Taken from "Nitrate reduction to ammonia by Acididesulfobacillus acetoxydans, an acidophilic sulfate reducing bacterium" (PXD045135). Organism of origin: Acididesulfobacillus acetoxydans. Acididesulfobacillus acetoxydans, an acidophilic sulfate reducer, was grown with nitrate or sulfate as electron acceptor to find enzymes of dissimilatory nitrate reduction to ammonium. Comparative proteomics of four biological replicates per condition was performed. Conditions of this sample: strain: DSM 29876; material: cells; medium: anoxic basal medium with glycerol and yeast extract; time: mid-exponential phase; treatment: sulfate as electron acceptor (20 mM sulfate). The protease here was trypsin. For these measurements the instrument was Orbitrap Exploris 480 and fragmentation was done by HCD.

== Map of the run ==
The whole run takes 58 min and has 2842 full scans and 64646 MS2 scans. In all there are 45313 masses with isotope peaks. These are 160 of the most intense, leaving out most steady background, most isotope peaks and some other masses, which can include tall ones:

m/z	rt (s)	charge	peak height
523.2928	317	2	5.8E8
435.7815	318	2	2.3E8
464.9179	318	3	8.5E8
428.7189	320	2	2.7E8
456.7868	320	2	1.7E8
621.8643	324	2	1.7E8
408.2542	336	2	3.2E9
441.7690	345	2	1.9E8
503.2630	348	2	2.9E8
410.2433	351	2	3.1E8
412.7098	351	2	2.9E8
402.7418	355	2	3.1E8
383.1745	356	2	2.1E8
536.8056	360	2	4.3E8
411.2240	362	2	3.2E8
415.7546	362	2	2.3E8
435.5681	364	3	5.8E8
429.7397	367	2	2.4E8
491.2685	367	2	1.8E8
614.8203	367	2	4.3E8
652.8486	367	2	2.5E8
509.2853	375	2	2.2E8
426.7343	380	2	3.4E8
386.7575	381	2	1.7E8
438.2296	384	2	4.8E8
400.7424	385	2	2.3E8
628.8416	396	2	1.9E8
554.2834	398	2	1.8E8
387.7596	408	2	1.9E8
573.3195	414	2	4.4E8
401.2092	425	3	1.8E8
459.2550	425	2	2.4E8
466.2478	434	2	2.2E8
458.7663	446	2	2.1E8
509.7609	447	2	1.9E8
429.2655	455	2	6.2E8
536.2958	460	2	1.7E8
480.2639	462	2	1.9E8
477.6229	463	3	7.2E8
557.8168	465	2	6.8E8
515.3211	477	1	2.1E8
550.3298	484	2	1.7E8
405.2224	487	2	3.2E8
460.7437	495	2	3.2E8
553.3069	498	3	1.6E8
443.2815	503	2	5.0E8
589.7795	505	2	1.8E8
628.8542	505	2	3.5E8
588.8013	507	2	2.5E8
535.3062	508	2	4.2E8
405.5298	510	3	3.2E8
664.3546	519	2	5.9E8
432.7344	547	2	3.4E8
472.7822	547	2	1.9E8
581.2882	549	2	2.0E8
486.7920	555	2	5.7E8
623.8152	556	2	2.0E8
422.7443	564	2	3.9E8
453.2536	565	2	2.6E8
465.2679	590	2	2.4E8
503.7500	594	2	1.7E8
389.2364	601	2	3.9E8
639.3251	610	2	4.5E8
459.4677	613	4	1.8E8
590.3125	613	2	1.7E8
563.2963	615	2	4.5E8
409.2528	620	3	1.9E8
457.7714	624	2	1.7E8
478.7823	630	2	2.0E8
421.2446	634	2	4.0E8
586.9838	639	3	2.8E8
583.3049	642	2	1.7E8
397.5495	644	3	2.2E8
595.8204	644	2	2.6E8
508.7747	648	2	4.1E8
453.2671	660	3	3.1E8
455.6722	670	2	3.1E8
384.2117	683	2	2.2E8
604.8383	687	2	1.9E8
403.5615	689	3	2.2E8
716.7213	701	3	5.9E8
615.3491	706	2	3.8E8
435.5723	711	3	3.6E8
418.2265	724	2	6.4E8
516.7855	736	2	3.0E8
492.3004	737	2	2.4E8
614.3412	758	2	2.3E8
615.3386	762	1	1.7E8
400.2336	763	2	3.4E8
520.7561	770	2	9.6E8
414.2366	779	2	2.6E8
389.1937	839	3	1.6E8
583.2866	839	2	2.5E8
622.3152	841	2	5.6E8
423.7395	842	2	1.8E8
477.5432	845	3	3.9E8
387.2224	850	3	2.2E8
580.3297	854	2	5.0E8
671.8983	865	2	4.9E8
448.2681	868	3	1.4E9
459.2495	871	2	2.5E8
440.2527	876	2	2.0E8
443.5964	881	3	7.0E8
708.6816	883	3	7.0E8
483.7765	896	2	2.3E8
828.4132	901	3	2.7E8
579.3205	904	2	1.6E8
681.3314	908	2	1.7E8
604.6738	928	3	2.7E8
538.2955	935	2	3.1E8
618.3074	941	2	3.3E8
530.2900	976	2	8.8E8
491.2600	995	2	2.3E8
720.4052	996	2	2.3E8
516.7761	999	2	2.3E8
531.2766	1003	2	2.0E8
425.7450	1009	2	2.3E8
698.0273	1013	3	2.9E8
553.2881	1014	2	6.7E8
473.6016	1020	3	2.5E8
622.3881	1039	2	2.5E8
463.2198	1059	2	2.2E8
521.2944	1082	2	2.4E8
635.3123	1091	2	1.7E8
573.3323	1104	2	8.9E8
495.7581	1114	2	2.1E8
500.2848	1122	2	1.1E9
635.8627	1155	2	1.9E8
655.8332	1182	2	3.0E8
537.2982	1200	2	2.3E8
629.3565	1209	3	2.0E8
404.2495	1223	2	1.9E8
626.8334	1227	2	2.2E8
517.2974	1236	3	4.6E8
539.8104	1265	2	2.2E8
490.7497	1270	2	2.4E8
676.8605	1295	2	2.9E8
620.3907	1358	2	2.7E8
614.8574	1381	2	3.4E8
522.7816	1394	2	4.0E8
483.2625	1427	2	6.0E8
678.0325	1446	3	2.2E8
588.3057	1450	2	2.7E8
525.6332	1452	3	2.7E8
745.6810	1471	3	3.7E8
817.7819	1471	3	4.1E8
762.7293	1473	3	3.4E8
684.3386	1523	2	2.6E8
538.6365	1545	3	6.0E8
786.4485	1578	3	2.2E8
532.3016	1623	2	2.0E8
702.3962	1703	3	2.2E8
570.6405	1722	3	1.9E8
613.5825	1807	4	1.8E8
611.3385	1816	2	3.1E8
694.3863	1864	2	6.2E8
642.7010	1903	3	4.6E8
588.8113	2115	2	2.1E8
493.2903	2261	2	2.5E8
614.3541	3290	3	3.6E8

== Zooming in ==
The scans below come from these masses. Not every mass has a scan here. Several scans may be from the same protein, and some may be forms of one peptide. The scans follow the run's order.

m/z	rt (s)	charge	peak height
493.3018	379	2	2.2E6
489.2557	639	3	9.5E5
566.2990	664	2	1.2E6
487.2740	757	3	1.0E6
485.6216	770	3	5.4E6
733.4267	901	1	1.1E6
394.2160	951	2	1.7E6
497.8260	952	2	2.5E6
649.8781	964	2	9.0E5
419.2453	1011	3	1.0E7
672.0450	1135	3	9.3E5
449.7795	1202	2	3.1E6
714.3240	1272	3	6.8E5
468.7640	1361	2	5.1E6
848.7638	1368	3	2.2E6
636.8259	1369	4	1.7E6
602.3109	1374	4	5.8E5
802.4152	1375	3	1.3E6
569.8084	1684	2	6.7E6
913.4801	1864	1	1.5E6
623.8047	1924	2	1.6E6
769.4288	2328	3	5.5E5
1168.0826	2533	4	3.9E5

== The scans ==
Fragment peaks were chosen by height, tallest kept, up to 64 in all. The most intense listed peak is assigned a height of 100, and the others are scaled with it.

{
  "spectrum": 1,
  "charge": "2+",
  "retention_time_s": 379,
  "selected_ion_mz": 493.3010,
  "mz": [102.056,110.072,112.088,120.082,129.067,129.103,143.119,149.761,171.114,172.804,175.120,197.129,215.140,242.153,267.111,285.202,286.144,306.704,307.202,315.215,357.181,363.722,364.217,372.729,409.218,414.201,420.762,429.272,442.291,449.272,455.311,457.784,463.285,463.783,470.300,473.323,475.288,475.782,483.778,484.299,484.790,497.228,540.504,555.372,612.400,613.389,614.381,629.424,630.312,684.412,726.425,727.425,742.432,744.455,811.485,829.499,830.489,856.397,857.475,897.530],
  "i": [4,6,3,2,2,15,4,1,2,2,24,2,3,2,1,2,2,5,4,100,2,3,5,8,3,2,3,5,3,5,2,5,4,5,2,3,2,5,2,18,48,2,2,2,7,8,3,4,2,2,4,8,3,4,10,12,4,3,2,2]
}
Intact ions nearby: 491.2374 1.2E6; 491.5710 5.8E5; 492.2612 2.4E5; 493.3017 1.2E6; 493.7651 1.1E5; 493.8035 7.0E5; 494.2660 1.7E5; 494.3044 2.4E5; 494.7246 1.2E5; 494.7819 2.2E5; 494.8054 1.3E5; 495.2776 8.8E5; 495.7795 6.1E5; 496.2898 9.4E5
Fragment matches: 175.120 -> y1 +R; 629.424 -> y5; 315.215 -> y5²⁺; 744.455 -> y6 +D; 372.729 -> y6²⁺; 429.272 -> y7²⁺ +L; 457.784 -> y8²⁺ +G; 129.067 -> b2 +AG; 242.153 -> b3 +L; 357.181 -> b4 +D; 414.201 -> b5 +G; 811.485 -> b8 +IKR; 442.291 -> y3-NH3; 555.372 -> y4-NH3; 612.400 -> y5-NH3; 306.704 -> y5-NH3²⁺; 727.425 -> y6-NH3; 363.722 -> y6-H2O²⁺; 364.217 -> y6-NH3²⁺; 420.762 -> y7-NH3²⁺; 897.530 -> y8-NH3; 449.272 -> y8-NH3²⁺; 484.299 -> precursor-H2O²⁺; 484.790 -> precursor-NH3²⁺; 143.119 -> GL-CO internal; 171.114 -> GL internal; 286.144 -> GLD internal; 455.311 -> GIKR internal; 112.088 -> imm R-NH3
Peptide call: AGLDGIKRR
Match probability: 99%
Source protein: Glutamine synthetase (DEACI_1897, A0A8S0VWU5)

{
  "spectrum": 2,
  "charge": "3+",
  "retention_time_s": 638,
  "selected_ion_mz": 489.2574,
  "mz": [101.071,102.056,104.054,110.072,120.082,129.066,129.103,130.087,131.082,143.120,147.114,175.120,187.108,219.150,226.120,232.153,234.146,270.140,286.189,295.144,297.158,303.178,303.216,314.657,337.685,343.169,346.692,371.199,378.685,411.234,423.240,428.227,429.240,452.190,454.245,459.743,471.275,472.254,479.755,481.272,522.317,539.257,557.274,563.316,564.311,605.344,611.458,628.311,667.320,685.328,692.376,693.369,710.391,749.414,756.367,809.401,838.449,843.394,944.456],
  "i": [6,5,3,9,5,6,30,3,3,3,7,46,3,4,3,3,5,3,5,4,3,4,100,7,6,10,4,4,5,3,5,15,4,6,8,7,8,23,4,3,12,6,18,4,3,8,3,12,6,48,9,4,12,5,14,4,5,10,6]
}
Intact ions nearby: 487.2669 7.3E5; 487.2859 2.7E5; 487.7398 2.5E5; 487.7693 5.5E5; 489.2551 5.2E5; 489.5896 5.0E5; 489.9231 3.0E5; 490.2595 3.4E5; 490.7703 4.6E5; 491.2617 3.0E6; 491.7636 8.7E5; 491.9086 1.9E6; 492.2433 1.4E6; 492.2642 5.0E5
Fragment matches: 147.114 -> y1 +K; 234.146 -> y2 +S; 428.227 -> y4 +GH; 557.274 -> y5 +E; 628.311 -> y6 +A; 314.657 -> y6²⁺; 685.328 -> y7 +G; 343.169 -> y7²⁺; 756.367 -> y8 +A; 378.685 -> y8²⁺; 843.394 -> y9 +S; 944.456 -> y10 +T; 423.240 -> b3 +KFF; 710.391 -> b6 +VTS; 838.449 -> b8 +AG; 129.103 -> y1-H2O; 130.087 -> y1-NH3; 539.257 -> y5-H2O; 667.320 -> y7-H2O; 605.344 -> b5-H2O; 303.178 -> b5-H2O²⁺; 692.376 -> b6-H2O; 693.369 -> b6-NH3; 346.692 -> b6-H2O²⁺; 101.071 -> AG-CO internal; 129.066 -> AG internal; 295.144 -> FF internal; 102.056 -> imm E; 110.072 -> imm H; 120.082 -> imm F
Peptide call: KFFVTSAGAEGHSK
Match probability: 99%
Source protein: Pyruvoyl-dependent arginine decarboxylase AaxB (DEACI_0577, A0A8S0W1U7)

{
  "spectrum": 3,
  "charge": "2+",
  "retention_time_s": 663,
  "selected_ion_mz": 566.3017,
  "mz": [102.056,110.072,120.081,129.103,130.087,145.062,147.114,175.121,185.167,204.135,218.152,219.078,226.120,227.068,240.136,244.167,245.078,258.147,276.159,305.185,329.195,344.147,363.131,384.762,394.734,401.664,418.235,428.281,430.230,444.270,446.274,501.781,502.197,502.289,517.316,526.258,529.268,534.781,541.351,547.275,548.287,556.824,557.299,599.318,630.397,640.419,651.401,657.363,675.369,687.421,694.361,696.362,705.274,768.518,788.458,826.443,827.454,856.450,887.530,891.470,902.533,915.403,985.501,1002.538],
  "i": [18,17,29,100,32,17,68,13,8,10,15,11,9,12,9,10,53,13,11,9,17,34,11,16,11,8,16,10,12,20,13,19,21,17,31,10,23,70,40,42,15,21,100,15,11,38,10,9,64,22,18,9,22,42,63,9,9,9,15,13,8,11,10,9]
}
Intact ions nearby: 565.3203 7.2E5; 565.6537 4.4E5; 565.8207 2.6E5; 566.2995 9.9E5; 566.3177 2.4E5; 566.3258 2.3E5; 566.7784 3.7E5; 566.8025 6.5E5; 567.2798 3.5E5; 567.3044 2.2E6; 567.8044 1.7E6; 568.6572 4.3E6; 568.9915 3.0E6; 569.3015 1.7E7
Fragment matches: 147.114 -> y1 +K; 276.159 -> y2 +E; 418.235 -> y4 +AA; 547.275 -> y5 +E; 675.369 -> y6 +K; 788.458 -> y7 +L; 394.734 -> y7²⁺; 887.530 -> y8 +V; 444.270 -> y8²⁺; 1002.538 -> y9 +D; 501.781 -> y9²⁺; 245.078 -> b2 +ED; 344.147 -> b3 +V; 856.450 -> b8; 985.501 -> b9 +E; 129.103 -> y1-H2O; 130.087 -> y1-NH3; 258.147 -> y2-H2O; 529.268 -> y5-H2O; 657.363 -> y6-H2O; 227.068 -> b2-H2O; 696.362 -> b6-H2O; 102.056 -> a1; 557.299 -> precursor-H2O²⁺
Peptide call: EDVLKEAAEK
Match probability: 99%
Source protein: Glutamine synthetase (DEACI_1897, A0A8S0VWU5)

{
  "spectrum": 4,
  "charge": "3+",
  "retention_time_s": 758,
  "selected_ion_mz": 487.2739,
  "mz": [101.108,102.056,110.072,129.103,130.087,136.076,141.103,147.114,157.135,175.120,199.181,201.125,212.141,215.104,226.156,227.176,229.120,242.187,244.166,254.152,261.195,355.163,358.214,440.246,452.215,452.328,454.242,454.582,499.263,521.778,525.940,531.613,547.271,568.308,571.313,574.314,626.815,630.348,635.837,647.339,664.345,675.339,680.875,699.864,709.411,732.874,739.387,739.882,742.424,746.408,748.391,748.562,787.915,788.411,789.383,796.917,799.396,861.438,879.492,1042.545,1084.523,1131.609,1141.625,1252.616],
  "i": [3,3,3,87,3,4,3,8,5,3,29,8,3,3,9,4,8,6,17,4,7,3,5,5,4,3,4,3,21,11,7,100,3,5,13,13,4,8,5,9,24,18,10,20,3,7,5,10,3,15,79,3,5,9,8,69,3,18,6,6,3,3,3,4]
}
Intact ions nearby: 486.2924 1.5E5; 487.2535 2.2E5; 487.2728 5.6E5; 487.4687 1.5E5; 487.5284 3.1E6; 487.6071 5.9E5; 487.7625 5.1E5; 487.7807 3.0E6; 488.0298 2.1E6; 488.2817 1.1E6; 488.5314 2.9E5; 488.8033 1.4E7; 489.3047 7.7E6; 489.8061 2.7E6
Fragment matches: 147.114 -> y1 +K; 547.271 -> y5; 1131.609 -> y10; 630.348 -> y11²⁺ +K; 680.875 -> y12²⁺ +T; 201.125 -> b2 +VT; 129.103 -> y1-H2O; 130.087 -> y1-NH3; 440.246 -> b4-H2O; 101.108 -> imm K; 102.056 -> imm E
Peptide call: VTKEDVLKEAAEK
Match probability: 90%
Source protein: Glutamine synthetase (DEACI_1897, A0A8S0VWU5)
Likely co-fragmented peptide: IIKPPAGEVYHRVENPK (4+), giving 227.176 -> b2; 244.166 -> y2; 358.214 -> y3; 452.328 -> b4; 742.424 -> y6; 879.492 -> y7; 1042.545 -> y8; 1141.625 -> y9

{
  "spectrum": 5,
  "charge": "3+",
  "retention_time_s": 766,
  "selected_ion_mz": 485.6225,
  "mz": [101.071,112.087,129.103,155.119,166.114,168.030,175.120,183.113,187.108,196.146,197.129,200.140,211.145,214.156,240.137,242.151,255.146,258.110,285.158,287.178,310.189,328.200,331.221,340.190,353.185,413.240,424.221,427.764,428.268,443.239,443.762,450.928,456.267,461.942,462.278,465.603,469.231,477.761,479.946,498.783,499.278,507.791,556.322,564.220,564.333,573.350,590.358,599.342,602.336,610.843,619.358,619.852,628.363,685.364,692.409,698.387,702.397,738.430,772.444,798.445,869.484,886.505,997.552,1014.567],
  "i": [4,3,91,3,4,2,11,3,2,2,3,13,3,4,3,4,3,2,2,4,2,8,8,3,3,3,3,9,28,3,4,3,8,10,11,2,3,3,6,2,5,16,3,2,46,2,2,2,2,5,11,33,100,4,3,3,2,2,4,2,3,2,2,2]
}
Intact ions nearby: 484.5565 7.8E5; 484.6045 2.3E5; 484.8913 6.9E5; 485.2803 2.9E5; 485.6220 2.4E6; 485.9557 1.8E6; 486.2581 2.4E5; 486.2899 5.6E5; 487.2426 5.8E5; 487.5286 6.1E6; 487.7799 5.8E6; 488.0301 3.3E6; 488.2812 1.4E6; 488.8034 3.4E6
Fragment matches: 175.120 -> y1 +R; 331.221 -> y2 +R; 166.114 -> y2²⁺; 573.350 -> y4 +LE; 287.178 -> y4²⁺; 702.397 -> y5 +E; 443.762 -> y7²⁺ +AL; 1014.567 -> y8 +Q; 507.791 -> y8²⁺; 564.333 -> y9²⁺ +I; 628.363 -> y10²⁺ +Q; 692.409 -> y11²⁺ +K; 461.942 -> y11³⁺; 200.140 -> b2 +AK; 328.200 -> b3 +Q; 443.239 -> y3-NH3; 556.322 -> y4-NH3; 685.364 -> y5-NH3; 798.445 -> y6-NH3; 869.484 -> y7-NH3; 997.552 -> y8-NH3; 498.783 -> y8-H2O²⁺; 499.278 -> y8-NH3²⁺; 619.358 -> y10-H2O²⁺; 619.852 -> y10-NH3²⁺; 183.113 -> b2-NH3; 310.189 -> b3-H2O; 479.946 -> precursor-NH3³⁺; 214.156 -> QI-CO internal; 242.151 -> QI internal; 101.071 -> imm Q; 112.087 -> imm R-NH3; 462.278 -> y11³⁺ iso1
Peptide call: AKQIQALELERR
Match probability: 99%
Source protein: 3-isopropylmalate dehydratase (DEACI_0558, A0A8S0XX40)

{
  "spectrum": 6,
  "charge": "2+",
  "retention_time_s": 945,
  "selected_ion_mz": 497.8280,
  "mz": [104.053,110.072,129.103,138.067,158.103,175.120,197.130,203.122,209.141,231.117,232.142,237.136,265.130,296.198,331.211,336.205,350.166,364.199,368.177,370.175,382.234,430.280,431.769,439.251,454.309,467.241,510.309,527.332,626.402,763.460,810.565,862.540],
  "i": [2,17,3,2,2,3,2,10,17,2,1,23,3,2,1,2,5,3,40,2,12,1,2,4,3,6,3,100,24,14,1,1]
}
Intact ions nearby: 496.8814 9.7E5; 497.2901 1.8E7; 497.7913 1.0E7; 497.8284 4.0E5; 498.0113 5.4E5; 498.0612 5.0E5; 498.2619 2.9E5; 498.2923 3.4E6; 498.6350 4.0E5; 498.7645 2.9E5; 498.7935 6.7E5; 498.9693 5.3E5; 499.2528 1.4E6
Fragment matches: 810.565 -> y7; 454.309 -> y8²⁺ +P; 129.103 -> y1-H2O
Peptide call: SPLIRIPAK
Match probability: 90%
Source protein: Glutamine synthetase (DEACI_1897, A0A8S0VWU5)
Likely co-fragmented peptide: MVHVPVVGR (2+), giving 175.120 -> y1; 231.117 -> b2; 232.142 -> y2; 331.211 -> y3; 368.177 -> b3; 430.280 -> y4; 467.241 -> b4; 527.332 -> y5; 626.402 -> y6; 763.460 -> y7

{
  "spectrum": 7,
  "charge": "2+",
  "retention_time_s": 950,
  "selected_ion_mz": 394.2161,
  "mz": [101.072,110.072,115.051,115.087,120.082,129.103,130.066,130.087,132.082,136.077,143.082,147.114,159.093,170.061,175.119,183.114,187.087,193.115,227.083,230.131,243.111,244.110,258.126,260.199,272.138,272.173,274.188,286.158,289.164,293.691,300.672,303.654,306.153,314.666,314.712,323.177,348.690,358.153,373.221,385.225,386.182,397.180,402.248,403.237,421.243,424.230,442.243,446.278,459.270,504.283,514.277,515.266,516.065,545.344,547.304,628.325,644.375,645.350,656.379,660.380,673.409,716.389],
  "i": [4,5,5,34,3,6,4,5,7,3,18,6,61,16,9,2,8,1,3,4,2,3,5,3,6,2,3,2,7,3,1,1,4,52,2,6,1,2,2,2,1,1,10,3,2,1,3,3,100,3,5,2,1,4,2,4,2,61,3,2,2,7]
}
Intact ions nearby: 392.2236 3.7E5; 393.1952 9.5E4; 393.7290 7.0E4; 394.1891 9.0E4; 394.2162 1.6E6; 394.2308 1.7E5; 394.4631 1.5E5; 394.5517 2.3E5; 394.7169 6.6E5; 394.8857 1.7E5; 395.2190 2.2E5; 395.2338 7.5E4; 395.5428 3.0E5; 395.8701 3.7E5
Fragment matches: 175.119 -> y1 +R; 289.164 -> y2 +N; 402.248 -> y3 +I; 459.270 -> y4 +G; 645.350 -> y5 +W; 323.177 -> y5²⁺; 716.389 -> y6 +A; 143.082 -> b2 +AA; 386.182 -> b4 +WG; 272.138 -> y2-NH3; 385.225 -> y3-NH3; 442.243 -> y4-NH3; 628.325 -> y5-NH3; 314.666 -> y5-NH3²⁺; 115.087 -> a2; 230.131 -> AW-CO internal; 244.110 -> WG internal; 258.126 -> AW internal; 159.093 -> imm W
Peptide call: AAWGINR
Match probability: 99%
Source protein: Uncharacterized protein (DEACI_0070, A0A8S0W1K7)

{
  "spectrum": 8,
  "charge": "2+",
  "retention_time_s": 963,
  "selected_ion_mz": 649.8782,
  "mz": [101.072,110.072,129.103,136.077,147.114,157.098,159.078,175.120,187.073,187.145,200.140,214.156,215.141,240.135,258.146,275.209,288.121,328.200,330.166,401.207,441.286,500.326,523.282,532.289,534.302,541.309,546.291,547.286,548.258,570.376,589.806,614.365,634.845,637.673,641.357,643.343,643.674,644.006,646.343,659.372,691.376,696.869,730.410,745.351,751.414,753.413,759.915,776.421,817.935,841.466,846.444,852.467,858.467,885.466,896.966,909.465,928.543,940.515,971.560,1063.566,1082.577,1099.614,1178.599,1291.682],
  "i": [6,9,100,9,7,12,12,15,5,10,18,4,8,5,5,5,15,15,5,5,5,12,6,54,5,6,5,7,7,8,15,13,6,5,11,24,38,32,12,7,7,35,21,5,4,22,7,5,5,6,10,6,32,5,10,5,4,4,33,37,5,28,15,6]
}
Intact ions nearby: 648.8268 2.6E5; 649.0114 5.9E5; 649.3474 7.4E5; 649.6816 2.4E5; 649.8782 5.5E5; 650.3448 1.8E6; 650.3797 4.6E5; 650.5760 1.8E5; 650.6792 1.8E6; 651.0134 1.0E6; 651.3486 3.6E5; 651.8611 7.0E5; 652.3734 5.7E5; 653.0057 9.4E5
Relative to scan 5, the neutral mass is about 156.10 Da lighter. The peaks in common include that scan's b2, b3 and y1. Moved by the same mass, divided by the ion's charge: that scan's y5 to 546.291 (y4 here), y8 to 858.467 (y7 here), y11²⁺ to 614.365 (y10²⁺ here).
Fragment matches: 175.120 -> y1 +R; 546.291 -> y4 +ELE; 659.372 -> y5 +L; 730.410 -> y6 +A; 858.467 -> y7 +Q; 971.560 -> y8 +I; 1099.614 -> y9 +Q; 614.365 -> y10²⁺ +K; 200.140 -> b2 +AK; 328.200 -> b3 +Q; 441.286 -> b4 +I; 1082.577 -> y9-NH3; 541.309 -> y9-H2O²⁺; 641.357 -> precursor-NH3²⁺; 101.072 -> imm Q
Peptide call: AKQIQALELER
Match probability: 99%
Source protein: 3-isopropylmalate dehydratase (DEACI_0558, A0A8S0XX40)
Likely co-fragmented peptide: GVTGEITIDPNTHNPQKK (3+), giving 147.114 -> y1; 157.098 -> b2; 258.146 -> b3; 275.209 -> y2; 852.467 -> y7; 1063.566 -> y9; 1178.599 -> y10; 1291.682 -> y11

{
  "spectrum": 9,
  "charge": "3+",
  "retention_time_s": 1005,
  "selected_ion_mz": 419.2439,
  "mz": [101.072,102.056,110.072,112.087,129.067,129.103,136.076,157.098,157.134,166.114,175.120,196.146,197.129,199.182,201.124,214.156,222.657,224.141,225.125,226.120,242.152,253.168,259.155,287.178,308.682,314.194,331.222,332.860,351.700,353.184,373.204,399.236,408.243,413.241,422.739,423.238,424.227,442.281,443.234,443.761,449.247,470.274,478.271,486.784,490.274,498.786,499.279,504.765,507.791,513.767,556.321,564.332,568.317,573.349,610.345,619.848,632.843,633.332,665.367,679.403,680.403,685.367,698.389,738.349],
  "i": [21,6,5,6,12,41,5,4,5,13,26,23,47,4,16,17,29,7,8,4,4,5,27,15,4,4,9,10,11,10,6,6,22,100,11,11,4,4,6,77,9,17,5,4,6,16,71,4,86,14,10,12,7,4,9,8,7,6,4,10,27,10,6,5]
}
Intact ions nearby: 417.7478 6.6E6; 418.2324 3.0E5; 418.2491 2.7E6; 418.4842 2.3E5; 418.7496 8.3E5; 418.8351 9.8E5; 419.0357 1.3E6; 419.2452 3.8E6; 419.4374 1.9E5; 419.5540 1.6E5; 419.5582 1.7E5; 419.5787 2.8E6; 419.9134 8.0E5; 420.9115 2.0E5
Compared with scan 5, the neutral mass is about 199.14 Da lighter. Shared peaks include that scan's y1, y2, y2²⁺, y4, y4²⁺, y7²⁺, y8²⁺ and y9²⁺.
Fragment matches: 175.120 -> y1 +R; 331.222 -> y2 +R; 166.114 -> y2²⁺; 573.349 -> y4 +LE; 287.178 -> y4²⁺; 351.700 -> y5²⁺ +E; 408.243 -> y6²⁺ +L; 443.761 -> y7²⁺ +A; 507.791 -> y8²⁺ +Q; 564.332 -> y9²⁺ +I; 242.152 -> b2 +QI; 314.194 -> y2-NH3; 443.234 -> y3-NH3; 556.321 -> y4-NH3; 685.367 -> y5-NH3; 399.236 -> y6-H2O²⁺; 498.786 -> y8-H2O²⁺; 499.279 -> y8-NH3²⁺; 224.141 -> b2-H2O; 225.125 -> b2-NH3; 353.184 -> b3-NH3; 423.238 -> b4-H2O; 665.367 -> b6-H2O; 101.072 -> a1; 214.156 -> a2; 413.241 -> precursor-H2O³⁺; 102.056 -> imm E; 112.087 -> imm R-NH3
Peptide call: QIQALELERR
Match probability: 99%
Source protein: 3-isopropylmalate dehydratase (DEACI_0558, A0A8S0XX40)

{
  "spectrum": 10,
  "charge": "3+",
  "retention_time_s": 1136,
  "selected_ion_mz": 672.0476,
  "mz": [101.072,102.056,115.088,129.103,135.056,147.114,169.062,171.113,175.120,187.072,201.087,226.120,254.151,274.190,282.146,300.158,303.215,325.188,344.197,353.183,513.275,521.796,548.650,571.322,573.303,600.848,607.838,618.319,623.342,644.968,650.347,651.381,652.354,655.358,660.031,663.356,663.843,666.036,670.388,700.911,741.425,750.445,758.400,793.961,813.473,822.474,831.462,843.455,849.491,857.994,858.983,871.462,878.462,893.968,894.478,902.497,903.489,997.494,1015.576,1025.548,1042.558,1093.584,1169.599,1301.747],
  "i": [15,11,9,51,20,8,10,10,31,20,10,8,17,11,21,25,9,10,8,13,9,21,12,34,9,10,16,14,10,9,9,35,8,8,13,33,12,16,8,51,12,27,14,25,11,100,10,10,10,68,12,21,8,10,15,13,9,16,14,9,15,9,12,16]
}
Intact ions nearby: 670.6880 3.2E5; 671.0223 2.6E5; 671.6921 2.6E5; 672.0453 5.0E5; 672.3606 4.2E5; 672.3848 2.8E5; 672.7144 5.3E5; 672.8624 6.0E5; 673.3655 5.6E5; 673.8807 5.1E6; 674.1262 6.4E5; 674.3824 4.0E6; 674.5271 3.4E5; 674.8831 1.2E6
Fragment matches: 147.114 -> y1 +K; 831.462 -> y8; 902.497 -> y9 +A; 1015.576 -> y10 +L; 600.848 -> y12²⁺ +GK; 1301.747 -> y13 +T; 651.381 -> y13²⁺; 700.911 -> y14²⁺ +V; 750.445 -> y15²⁺ +V; 793.961 -> y16²⁺ +S; 822.474 -> y17²⁺ +G; 857.994 -> y18²⁺ +A; 187.072 -> b2 +EG; 300.158 -> b3 +L; 871.462 -> b10; 129.103 -> y1-H2O; 813.473 -> y17-H2O²⁺; 849.491 -> y18-NH3²⁺; 169.062 -> b2-H2O; 282.146 -> b3-H2O; 353.183 -> b4-H2O; 102.056 -> a1; 843.455 -> a10; 666.036 -> precursor-H2O³⁺; 171.113 -> GL internal; 201.087 -> AE internal
Peptide call: EGLAGSVVTGKLAAKDVAAEK
Match probability: 99%
Source protein: 3-isopropylmalate dehydratase (DEACI_0558, A0A8S0XX40)

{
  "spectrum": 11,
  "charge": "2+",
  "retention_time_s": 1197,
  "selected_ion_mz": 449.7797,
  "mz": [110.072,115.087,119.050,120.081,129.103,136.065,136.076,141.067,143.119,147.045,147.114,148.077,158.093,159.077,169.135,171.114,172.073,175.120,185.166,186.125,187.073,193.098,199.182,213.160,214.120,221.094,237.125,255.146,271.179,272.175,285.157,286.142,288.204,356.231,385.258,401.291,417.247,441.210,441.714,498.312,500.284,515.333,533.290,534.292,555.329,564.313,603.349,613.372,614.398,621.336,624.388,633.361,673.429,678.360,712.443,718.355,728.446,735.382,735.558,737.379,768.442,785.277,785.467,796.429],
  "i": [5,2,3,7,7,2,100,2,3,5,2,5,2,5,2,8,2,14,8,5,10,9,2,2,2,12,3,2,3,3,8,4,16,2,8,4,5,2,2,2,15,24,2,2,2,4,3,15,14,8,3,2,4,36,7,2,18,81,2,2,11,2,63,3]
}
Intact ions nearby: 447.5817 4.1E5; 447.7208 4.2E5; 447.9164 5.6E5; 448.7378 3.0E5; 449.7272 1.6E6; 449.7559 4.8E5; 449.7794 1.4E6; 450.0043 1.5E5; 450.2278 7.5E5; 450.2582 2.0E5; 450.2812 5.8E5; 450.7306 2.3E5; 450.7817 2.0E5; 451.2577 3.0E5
Fragment matches: 175.120 -> y1 +R; 288.204 -> y2 +L; 401.291 -> y3 +L; 515.333 -> y4 +N; 614.398 -> y5 +V; 728.446 -> y6 +N; 785.467 -> y7 +G; 171.114 -> b2 +IG; 285.157 -> b3 +N; 158.093 -> y1-NH3; 271.179 -> y2-NH3; 768.442 -> y7-NH3; 143.119 -> a2
Peptide call: IGNVNLLR
Match probability: 99%
Source protein: Pyruvoyl-dependent arginine decarboxylase AaxB (DEACI_0577, A0A8S0W1U7)
Likely co-fragmented peptide: YGGGFEIR (2+), giving 221.094 -> b2; 417.247 -> y3; 564.313 -> y4; 621.336 -> y5; 678.360 -> y6; 735.382 -> y7

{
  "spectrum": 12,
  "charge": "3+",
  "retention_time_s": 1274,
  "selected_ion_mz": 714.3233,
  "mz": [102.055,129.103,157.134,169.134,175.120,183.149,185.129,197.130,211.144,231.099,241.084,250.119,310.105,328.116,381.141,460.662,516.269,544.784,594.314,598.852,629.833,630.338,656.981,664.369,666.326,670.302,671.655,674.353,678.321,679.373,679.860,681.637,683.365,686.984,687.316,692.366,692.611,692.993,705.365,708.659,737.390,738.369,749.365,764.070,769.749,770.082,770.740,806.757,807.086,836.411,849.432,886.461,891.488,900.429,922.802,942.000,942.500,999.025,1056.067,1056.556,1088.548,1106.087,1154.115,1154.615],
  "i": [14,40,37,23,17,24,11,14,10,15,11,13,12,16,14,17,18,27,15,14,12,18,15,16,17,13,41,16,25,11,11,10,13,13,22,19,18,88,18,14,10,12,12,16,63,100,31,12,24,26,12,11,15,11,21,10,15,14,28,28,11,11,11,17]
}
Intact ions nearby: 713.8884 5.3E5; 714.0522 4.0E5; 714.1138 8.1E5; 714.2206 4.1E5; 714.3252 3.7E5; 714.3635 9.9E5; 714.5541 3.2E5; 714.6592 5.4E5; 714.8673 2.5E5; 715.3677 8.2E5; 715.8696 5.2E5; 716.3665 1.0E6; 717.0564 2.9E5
Fragment matches: no ion series assigned
Peptide call: unknown

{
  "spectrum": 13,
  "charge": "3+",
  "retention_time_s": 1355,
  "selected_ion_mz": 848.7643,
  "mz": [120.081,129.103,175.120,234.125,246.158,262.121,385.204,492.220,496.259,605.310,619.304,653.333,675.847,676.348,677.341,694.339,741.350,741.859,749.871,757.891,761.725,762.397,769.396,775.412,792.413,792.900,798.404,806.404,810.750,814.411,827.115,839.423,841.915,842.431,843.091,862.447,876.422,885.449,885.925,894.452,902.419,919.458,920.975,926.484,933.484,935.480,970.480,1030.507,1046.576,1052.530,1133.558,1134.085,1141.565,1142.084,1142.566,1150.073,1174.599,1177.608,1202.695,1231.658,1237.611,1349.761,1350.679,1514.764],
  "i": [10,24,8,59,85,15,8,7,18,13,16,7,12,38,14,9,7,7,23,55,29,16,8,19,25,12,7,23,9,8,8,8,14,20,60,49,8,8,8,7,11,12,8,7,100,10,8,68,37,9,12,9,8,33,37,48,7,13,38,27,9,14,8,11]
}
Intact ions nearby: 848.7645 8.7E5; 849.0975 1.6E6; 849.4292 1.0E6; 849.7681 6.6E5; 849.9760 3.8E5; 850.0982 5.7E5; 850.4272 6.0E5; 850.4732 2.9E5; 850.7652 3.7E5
Fragment matches: 175.120 -> y1 +R; 246.158 -> y2 +A; 492.220 -> y4 +MD; 605.310 -> y5 +L; 676.348 -> y6 +A; 775.412 -> y7 +V; 862.447 -> y8 +S; 933.484 -> y9 +A; 1046.576 -> y10 +I; 1231.658 -> y12 +GQ; 1514.764 -> y15 +PGE; 757.891 -> y15²⁺; 1142.084 -> y22²⁺; 761.725 -> y22³⁺; 810.750 -> y23³⁺ +F; 262.121 -> b2 +NF; 902.419 -> b8; 1030.507 -> b9 +K; 749.871 -> b14²⁺; 806.404 -> b15²⁺ +I; 841.915 -> b16²⁺ +A; 885.449 -> b17²⁺ +S; 970.480 -> b19²⁺ +VA; 1150.073 -> b22²⁺ +LMD; 1133.558 -> y22-NH3²⁺; 741.350 -> b14-NH3²⁺; 876.422 -> b17-H2O²⁺; 1141.565 -> b22-NH3²⁺; 234.125 -> a2; 843.091 -> precursor-NH3³⁺; 120.081 -> imm F; 741.859 -> b14-NH3²⁺ iso1
Peptide call: NFPNREGSKPGEGQIASVALMDAR
Match probability: 99%
Source protein: 3-isopropylmalate dehydratase (DEACI_0558, A0A8S0XX40)

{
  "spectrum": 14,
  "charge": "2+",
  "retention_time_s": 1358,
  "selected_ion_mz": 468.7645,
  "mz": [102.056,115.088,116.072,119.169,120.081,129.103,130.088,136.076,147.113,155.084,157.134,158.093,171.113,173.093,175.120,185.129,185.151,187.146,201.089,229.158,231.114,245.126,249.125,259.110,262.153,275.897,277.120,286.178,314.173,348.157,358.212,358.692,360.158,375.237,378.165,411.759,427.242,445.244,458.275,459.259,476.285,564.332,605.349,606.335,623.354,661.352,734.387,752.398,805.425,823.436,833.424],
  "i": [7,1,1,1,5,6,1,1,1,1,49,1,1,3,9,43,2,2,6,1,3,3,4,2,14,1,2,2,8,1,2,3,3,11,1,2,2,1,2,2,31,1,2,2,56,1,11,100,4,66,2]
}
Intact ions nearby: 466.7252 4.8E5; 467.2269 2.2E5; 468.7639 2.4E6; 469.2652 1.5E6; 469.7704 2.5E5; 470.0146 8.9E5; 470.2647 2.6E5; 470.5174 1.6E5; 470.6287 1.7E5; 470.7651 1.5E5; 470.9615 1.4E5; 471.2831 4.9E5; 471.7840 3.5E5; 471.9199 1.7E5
Fragment matches: 175.120 -> y1 +R; 262.153 -> y2 +S; 375.237 -> y3 +L; 476.285 -> y4 +T; 623.354 -> y5 +F; 752.398 -> y6 +E; 823.436 -> y7 +A; 185.129 -> b2 +LA; 314.173 -> b3 +E; 158.093 -> y1-NH3; 245.126 -> y2-NH3; 358.212 -> y3-NH3; 458.275 -> y4-H2O; 459.259 -> y4-NH3; 605.349 -> y5-H2O; 734.387 -> y6-H2O; 805.425 -> y7-H2O; 157.134 -> a2; 286.178 -> a3; 173.093 -> AE-CO internal; 201.089 -> AE internal; 231.114 -> FT-H2O internal; 249.125 -> FT internal; 259.110 -> EF-H2O internal; 277.120 -> EF internal; 348.157 -> AEF internal; 102.056 -> imm E; 120.081 -> imm F
Peptide call: LAEFTLSR
Match probability: 99%
Source protein: 3-isopropylmalate dehydratase (DEACI_0558, A0A8S0XX40)

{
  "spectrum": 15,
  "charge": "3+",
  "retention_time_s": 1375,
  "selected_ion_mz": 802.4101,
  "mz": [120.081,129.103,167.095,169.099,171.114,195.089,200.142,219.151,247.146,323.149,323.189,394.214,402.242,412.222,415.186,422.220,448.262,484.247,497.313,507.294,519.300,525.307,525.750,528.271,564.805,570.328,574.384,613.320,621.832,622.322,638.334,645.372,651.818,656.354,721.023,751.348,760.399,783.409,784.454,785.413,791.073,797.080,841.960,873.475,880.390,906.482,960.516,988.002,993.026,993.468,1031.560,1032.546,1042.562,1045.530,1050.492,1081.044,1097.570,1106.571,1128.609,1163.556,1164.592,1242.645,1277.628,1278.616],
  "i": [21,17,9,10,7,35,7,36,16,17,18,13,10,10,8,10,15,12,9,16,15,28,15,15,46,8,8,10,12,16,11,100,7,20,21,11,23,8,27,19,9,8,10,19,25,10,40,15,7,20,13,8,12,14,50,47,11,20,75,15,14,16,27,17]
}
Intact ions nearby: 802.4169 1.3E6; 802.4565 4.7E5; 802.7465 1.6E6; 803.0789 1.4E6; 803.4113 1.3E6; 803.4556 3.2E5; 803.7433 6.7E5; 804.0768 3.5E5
Fragment matches: 645.372 -> y6; 323.189 -> y6²⁺; 760.399 -> y7 +D; 873.475 -> y8 +L; 960.516 -> y9 +S; 1031.560 -> y10 +A; 1128.609 -> y11 +P; 564.805 -> y11²⁺; 1242.645 -> y12 +N; 621.832 -> y12²⁺; 783.409 -> y22³⁺; 195.089 -> b2 +GH; 323.149 -> b3 +Q; 422.220 -> b4 +V; 751.348 -> b7 +EAE; 880.390 -> b8 +E; 993.468 -> b9 +L; 1050.492 -> b10 +G; 525.750 -> b10²⁺; 1163.556 -> b11 +L; 1277.628 -> b12 +N; 129.103 -> y1-H2O; 613.320 -> y12-NH3²⁺; 1097.570 -> y21-NH3²⁺; 167.095 -> a2; 169.099 -> PA internal; 171.114 -> LG internal; 484.247 -> PASLD internal
Peptide call: GHQVEAEELGLNPASLDPSSARK
Match probability: 99%
Source protein: 3-isopropylmalate dehydratase (DEACI_0558, A0A8S0XX40)

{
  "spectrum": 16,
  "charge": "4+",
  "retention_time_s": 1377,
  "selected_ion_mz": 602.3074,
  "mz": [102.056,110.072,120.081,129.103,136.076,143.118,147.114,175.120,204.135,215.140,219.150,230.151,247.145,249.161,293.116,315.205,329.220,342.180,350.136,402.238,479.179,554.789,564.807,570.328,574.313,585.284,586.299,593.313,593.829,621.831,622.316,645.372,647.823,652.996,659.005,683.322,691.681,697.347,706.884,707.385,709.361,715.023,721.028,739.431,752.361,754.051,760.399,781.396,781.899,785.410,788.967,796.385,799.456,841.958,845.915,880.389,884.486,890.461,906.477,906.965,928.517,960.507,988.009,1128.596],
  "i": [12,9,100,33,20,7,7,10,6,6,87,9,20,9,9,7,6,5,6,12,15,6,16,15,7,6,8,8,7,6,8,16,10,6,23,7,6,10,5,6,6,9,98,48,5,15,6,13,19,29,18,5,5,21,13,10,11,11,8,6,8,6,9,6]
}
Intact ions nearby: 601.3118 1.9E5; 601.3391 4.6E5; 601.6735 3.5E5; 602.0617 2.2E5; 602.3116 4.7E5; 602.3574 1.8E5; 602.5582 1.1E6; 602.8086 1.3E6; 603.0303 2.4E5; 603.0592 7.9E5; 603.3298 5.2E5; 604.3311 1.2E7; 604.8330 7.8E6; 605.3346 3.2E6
Fragment matches: 147.114 -> y1 +K; 645.372 -> y6; 760.399 -> y7 +D; 960.507 -> y9 +SL; 1128.596 -> y11 +PA; 564.807 -> y11²⁺; 621.831 -> y12²⁺ +N; 706.884 -> y14²⁺ +GL; 880.389 -> b8; 129.103 -> y1-H2O; 102.056 -> imm E; 110.072 -> imm H; 707.385 -> y14²⁺ iso1
Peptide call: GHQVEAEELGLNPASLDPSSARK isolated at M+1
Match probability: 50%
Close rivals: GHQVEAEELGLN[Deamidated]PASLDPSSARK (35%); GHQ[Deamidated]VEAEELGLNPASLDPSSARK (5%)
Source protein: 3-isopropylmalate dehydratase (DEACI_0558, A0A8S0XX40)

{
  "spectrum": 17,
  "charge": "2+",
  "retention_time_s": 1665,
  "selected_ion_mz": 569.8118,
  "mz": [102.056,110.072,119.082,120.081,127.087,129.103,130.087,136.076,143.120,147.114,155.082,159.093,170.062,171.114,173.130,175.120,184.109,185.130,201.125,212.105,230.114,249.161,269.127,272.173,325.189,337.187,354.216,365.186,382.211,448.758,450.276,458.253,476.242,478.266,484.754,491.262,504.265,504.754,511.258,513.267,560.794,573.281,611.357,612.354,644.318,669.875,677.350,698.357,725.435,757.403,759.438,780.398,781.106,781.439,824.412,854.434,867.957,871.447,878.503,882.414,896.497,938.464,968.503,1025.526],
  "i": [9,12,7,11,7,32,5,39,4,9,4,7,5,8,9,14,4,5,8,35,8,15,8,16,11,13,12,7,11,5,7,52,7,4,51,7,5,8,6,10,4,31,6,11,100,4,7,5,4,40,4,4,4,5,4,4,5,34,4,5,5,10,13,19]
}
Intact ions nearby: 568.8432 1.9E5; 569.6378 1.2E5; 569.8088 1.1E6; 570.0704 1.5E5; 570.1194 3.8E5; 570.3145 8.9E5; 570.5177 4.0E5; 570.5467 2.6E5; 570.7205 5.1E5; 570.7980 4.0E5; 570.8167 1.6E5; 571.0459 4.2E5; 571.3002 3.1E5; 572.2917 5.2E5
Fragment matches: 175.120 -> y1 +R; 272.173 -> y2 +P; 458.253 -> y3 +W; 573.281 -> y4 +D; 644.318 -> y5 +A; 757.403 -> y6 +I; 871.447 -> y7 +N; 968.503 -> y8 +P; 484.754 -> y8²⁺; 1025.526 -> y9 +G; 513.267 -> y9²⁺; 171.114 -> b2 +LG; 382.211 -> b4 +PN; 476.242 -> y8-NH3²⁺; 504.265 -> y9-H2O²⁺; 504.754 -> y9-NH3²⁺; 365.186 -> b4-NH3; 478.266 -> b5-NH3; 143.120 -> a2; 354.216 -> a4; 127.087 -> GP-CO internal; 155.082 -> GP internal; 184.109 -> PN-CO internal; 185.130 -> IA internal; 212.105 -> PN internal; 269.127 -> GPN internal; 325.189 -> PNI internal; 511.258 -> PNIAD internal; 159.093 -> imm W
Peptide call: LGPNIADWPR
Match probability: 90%
Source protein: 3-isopropylmalate dehydratase (DEACI_0558, A0A8S0XX40)

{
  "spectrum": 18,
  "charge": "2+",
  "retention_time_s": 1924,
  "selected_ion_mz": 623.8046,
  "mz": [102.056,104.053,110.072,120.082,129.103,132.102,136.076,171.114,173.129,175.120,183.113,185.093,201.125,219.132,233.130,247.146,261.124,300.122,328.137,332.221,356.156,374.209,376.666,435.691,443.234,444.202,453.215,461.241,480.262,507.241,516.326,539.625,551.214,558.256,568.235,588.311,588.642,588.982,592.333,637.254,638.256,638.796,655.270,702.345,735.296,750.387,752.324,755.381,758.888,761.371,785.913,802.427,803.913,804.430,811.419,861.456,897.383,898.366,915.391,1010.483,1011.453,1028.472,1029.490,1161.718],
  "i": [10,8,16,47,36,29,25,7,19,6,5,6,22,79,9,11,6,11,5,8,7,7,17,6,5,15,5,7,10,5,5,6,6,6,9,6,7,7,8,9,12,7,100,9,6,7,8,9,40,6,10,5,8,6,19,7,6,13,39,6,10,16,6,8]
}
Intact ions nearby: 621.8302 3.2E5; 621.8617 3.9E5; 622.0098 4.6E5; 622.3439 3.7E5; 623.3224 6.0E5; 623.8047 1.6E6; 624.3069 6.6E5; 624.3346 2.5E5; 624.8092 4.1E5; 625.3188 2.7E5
Fragment matches: 132.102 -> y1 +L; 219.132 -> y2 +S; 332.221 -> y3 +L; 592.333 -> y5 +PY; 185.093 -> b2 +SP; 300.122 -> b3 +D; 655.270 -> b7; 752.324 -> b8 +P; 915.391 -> b9 +Y; 1028.472 -> b10 +L; 201.125 -> y2-H2O; 637.254 -> b7-H2O; 735.296 -> b8-NH3; 897.383 -> b9-H2O; 898.366 -> b9-NH3; 1011.453 -> b10-NH3; 233.130 -> PY-CO internal; 261.124 -> PY internal; 356.156 -> PSGN internal; 374.209 -> PYL internal; 461.241 -> PYLS internal; 568.235 -> PDPSGN internal; 136.076 -> imm Y
Peptide call: SPDPSGNPYLSL
Match probability: 99%
Source protein: Glutamine synthetase (DEACI_1897, A0A8S0VWU5)

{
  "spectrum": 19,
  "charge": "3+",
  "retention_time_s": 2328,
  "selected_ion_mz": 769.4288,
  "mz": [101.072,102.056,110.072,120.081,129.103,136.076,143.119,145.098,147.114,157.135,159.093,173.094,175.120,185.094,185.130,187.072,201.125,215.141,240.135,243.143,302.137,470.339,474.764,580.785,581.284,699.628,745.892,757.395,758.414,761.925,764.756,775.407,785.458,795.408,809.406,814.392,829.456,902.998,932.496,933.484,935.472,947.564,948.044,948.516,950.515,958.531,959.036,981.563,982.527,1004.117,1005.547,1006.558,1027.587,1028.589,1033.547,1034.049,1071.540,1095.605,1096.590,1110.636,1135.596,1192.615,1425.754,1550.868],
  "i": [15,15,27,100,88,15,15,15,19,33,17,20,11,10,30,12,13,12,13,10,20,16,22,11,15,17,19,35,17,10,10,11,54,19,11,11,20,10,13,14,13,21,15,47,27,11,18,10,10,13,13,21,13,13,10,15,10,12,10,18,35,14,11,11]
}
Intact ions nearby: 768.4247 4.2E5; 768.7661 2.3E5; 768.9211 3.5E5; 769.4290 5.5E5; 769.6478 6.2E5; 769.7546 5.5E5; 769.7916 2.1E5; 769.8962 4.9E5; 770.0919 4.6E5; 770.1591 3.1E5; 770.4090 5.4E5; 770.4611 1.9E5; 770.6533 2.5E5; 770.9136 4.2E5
Fragment matches: no ion series assigned
Peptide call: not identified

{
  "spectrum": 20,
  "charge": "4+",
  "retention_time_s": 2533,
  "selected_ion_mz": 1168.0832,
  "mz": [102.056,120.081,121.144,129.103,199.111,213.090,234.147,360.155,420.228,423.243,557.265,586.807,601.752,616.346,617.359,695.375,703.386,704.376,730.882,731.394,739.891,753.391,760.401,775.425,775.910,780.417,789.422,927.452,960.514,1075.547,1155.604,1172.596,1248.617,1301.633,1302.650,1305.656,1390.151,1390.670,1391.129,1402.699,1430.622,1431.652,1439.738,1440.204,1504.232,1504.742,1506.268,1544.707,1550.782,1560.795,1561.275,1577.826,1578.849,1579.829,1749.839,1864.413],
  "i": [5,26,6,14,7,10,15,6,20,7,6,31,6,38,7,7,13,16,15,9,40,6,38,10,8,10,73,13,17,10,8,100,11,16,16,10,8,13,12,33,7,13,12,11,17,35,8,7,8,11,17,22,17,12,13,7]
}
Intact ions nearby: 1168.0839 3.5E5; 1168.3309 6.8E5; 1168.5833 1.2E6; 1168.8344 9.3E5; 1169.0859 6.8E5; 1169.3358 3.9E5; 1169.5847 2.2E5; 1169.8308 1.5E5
Fragment matches: no ion series assigned
Peptide call: no peptide assigned

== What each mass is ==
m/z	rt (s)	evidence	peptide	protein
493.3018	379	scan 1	AGLDGIKRR	Glutamine synthetase (A0A8S0VWU5)
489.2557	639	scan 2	KFFVTSAGAEGHSK	Pyruvoyl-dependent arginine decarboxylase AaxB (A0A8S0W1U7)
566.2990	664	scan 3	EDVLKEAAEK	Glutamine synthetase (A0A8S0VWU5)
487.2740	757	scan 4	VTKEDVLKEAAEK	Glutamine synthetase (A0A8S0VWU5)
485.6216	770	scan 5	AKQIQALELERR	3-isopropylmalate dehydratase (A0A8S0XX40)
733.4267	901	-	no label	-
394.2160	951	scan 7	AAWGINR	Uncharacterized protein (A0A8S0W1K7)
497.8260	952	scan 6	SPLIRIPAK	Glutamine synthetase (A0A8S0VWU5)
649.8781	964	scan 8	AKQIQALELER	3-isopropylmalate dehydratase (A0A8S0XX40)
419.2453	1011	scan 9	QIQALELERR	3-isopropylmalate dehydratase (A0A8S0XX40)
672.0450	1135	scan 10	EGLAGSVVTGKLAAKDVAAEK	3-isopropylmalate dehydratase (A0A8S0XX40)
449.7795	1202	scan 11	IGNVNLLR	Pyruvoyl-dependent arginine decarboxylase AaxB (A0A8S0W1U7)
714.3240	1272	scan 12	no label	-
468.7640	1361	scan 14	LAEFTLSR	3-isopropylmalate dehydratase (A0A8S0XX40)
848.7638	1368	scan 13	NFPNREGSKPGEGQIASVALMDAR	3-isopropylmalate dehydratase (A0A8S0XX40)
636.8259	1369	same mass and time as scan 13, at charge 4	NFPNREGSKPGEGQIASVALMDAR	3-isopropylmalate dehydratase (A0A8S0XX40)
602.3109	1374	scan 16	GHQVEAEELGLNPASLDPSSARK isolated at M+1 (uncertain)	3-isopropylmalate dehydratase (A0A8S0XX40)
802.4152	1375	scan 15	GHQVEAEELGLNPASLDPSSARK	3-isopropylmalate dehydratase (A0A8S0XX40)
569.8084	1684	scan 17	LGPNIADWPR	3-isopropylmalate dehydratase (A0A8S0XX40)
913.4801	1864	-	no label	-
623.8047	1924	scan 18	SPDPSGNPYLSL	Glutamine synthetase (A0A8S0VWU5)
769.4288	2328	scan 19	no label	-
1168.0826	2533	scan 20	no label	-

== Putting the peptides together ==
- Scans 1, 3, 4, 6 and 18: 5 peptides of Glutamine synthetase (DEACI_1897, A0A8S0VWU5). These scans cover residues 2-14, 314-322, 333-344 and 350-358 of its 441 residues.
- Scans 2 and 11: 2 peptides of Pyruvoyl-dependent arginine decarboxylase AaxB (DEACI_0577, A0A8S0W1U7). These scans cover residues 7-20 and 33-40 of its 152 residues.
- Scans 5, 8, 9, 10, 13, 14, 15, 16 and 17: 8 peptides of 3-isopropylmalate dehydratase (DEACI_0558, A0A8S0XX40). These scans cover residues 40-62, 481-504, 559-568, 610-617, 626-637 and 680-700 of its 910 residues.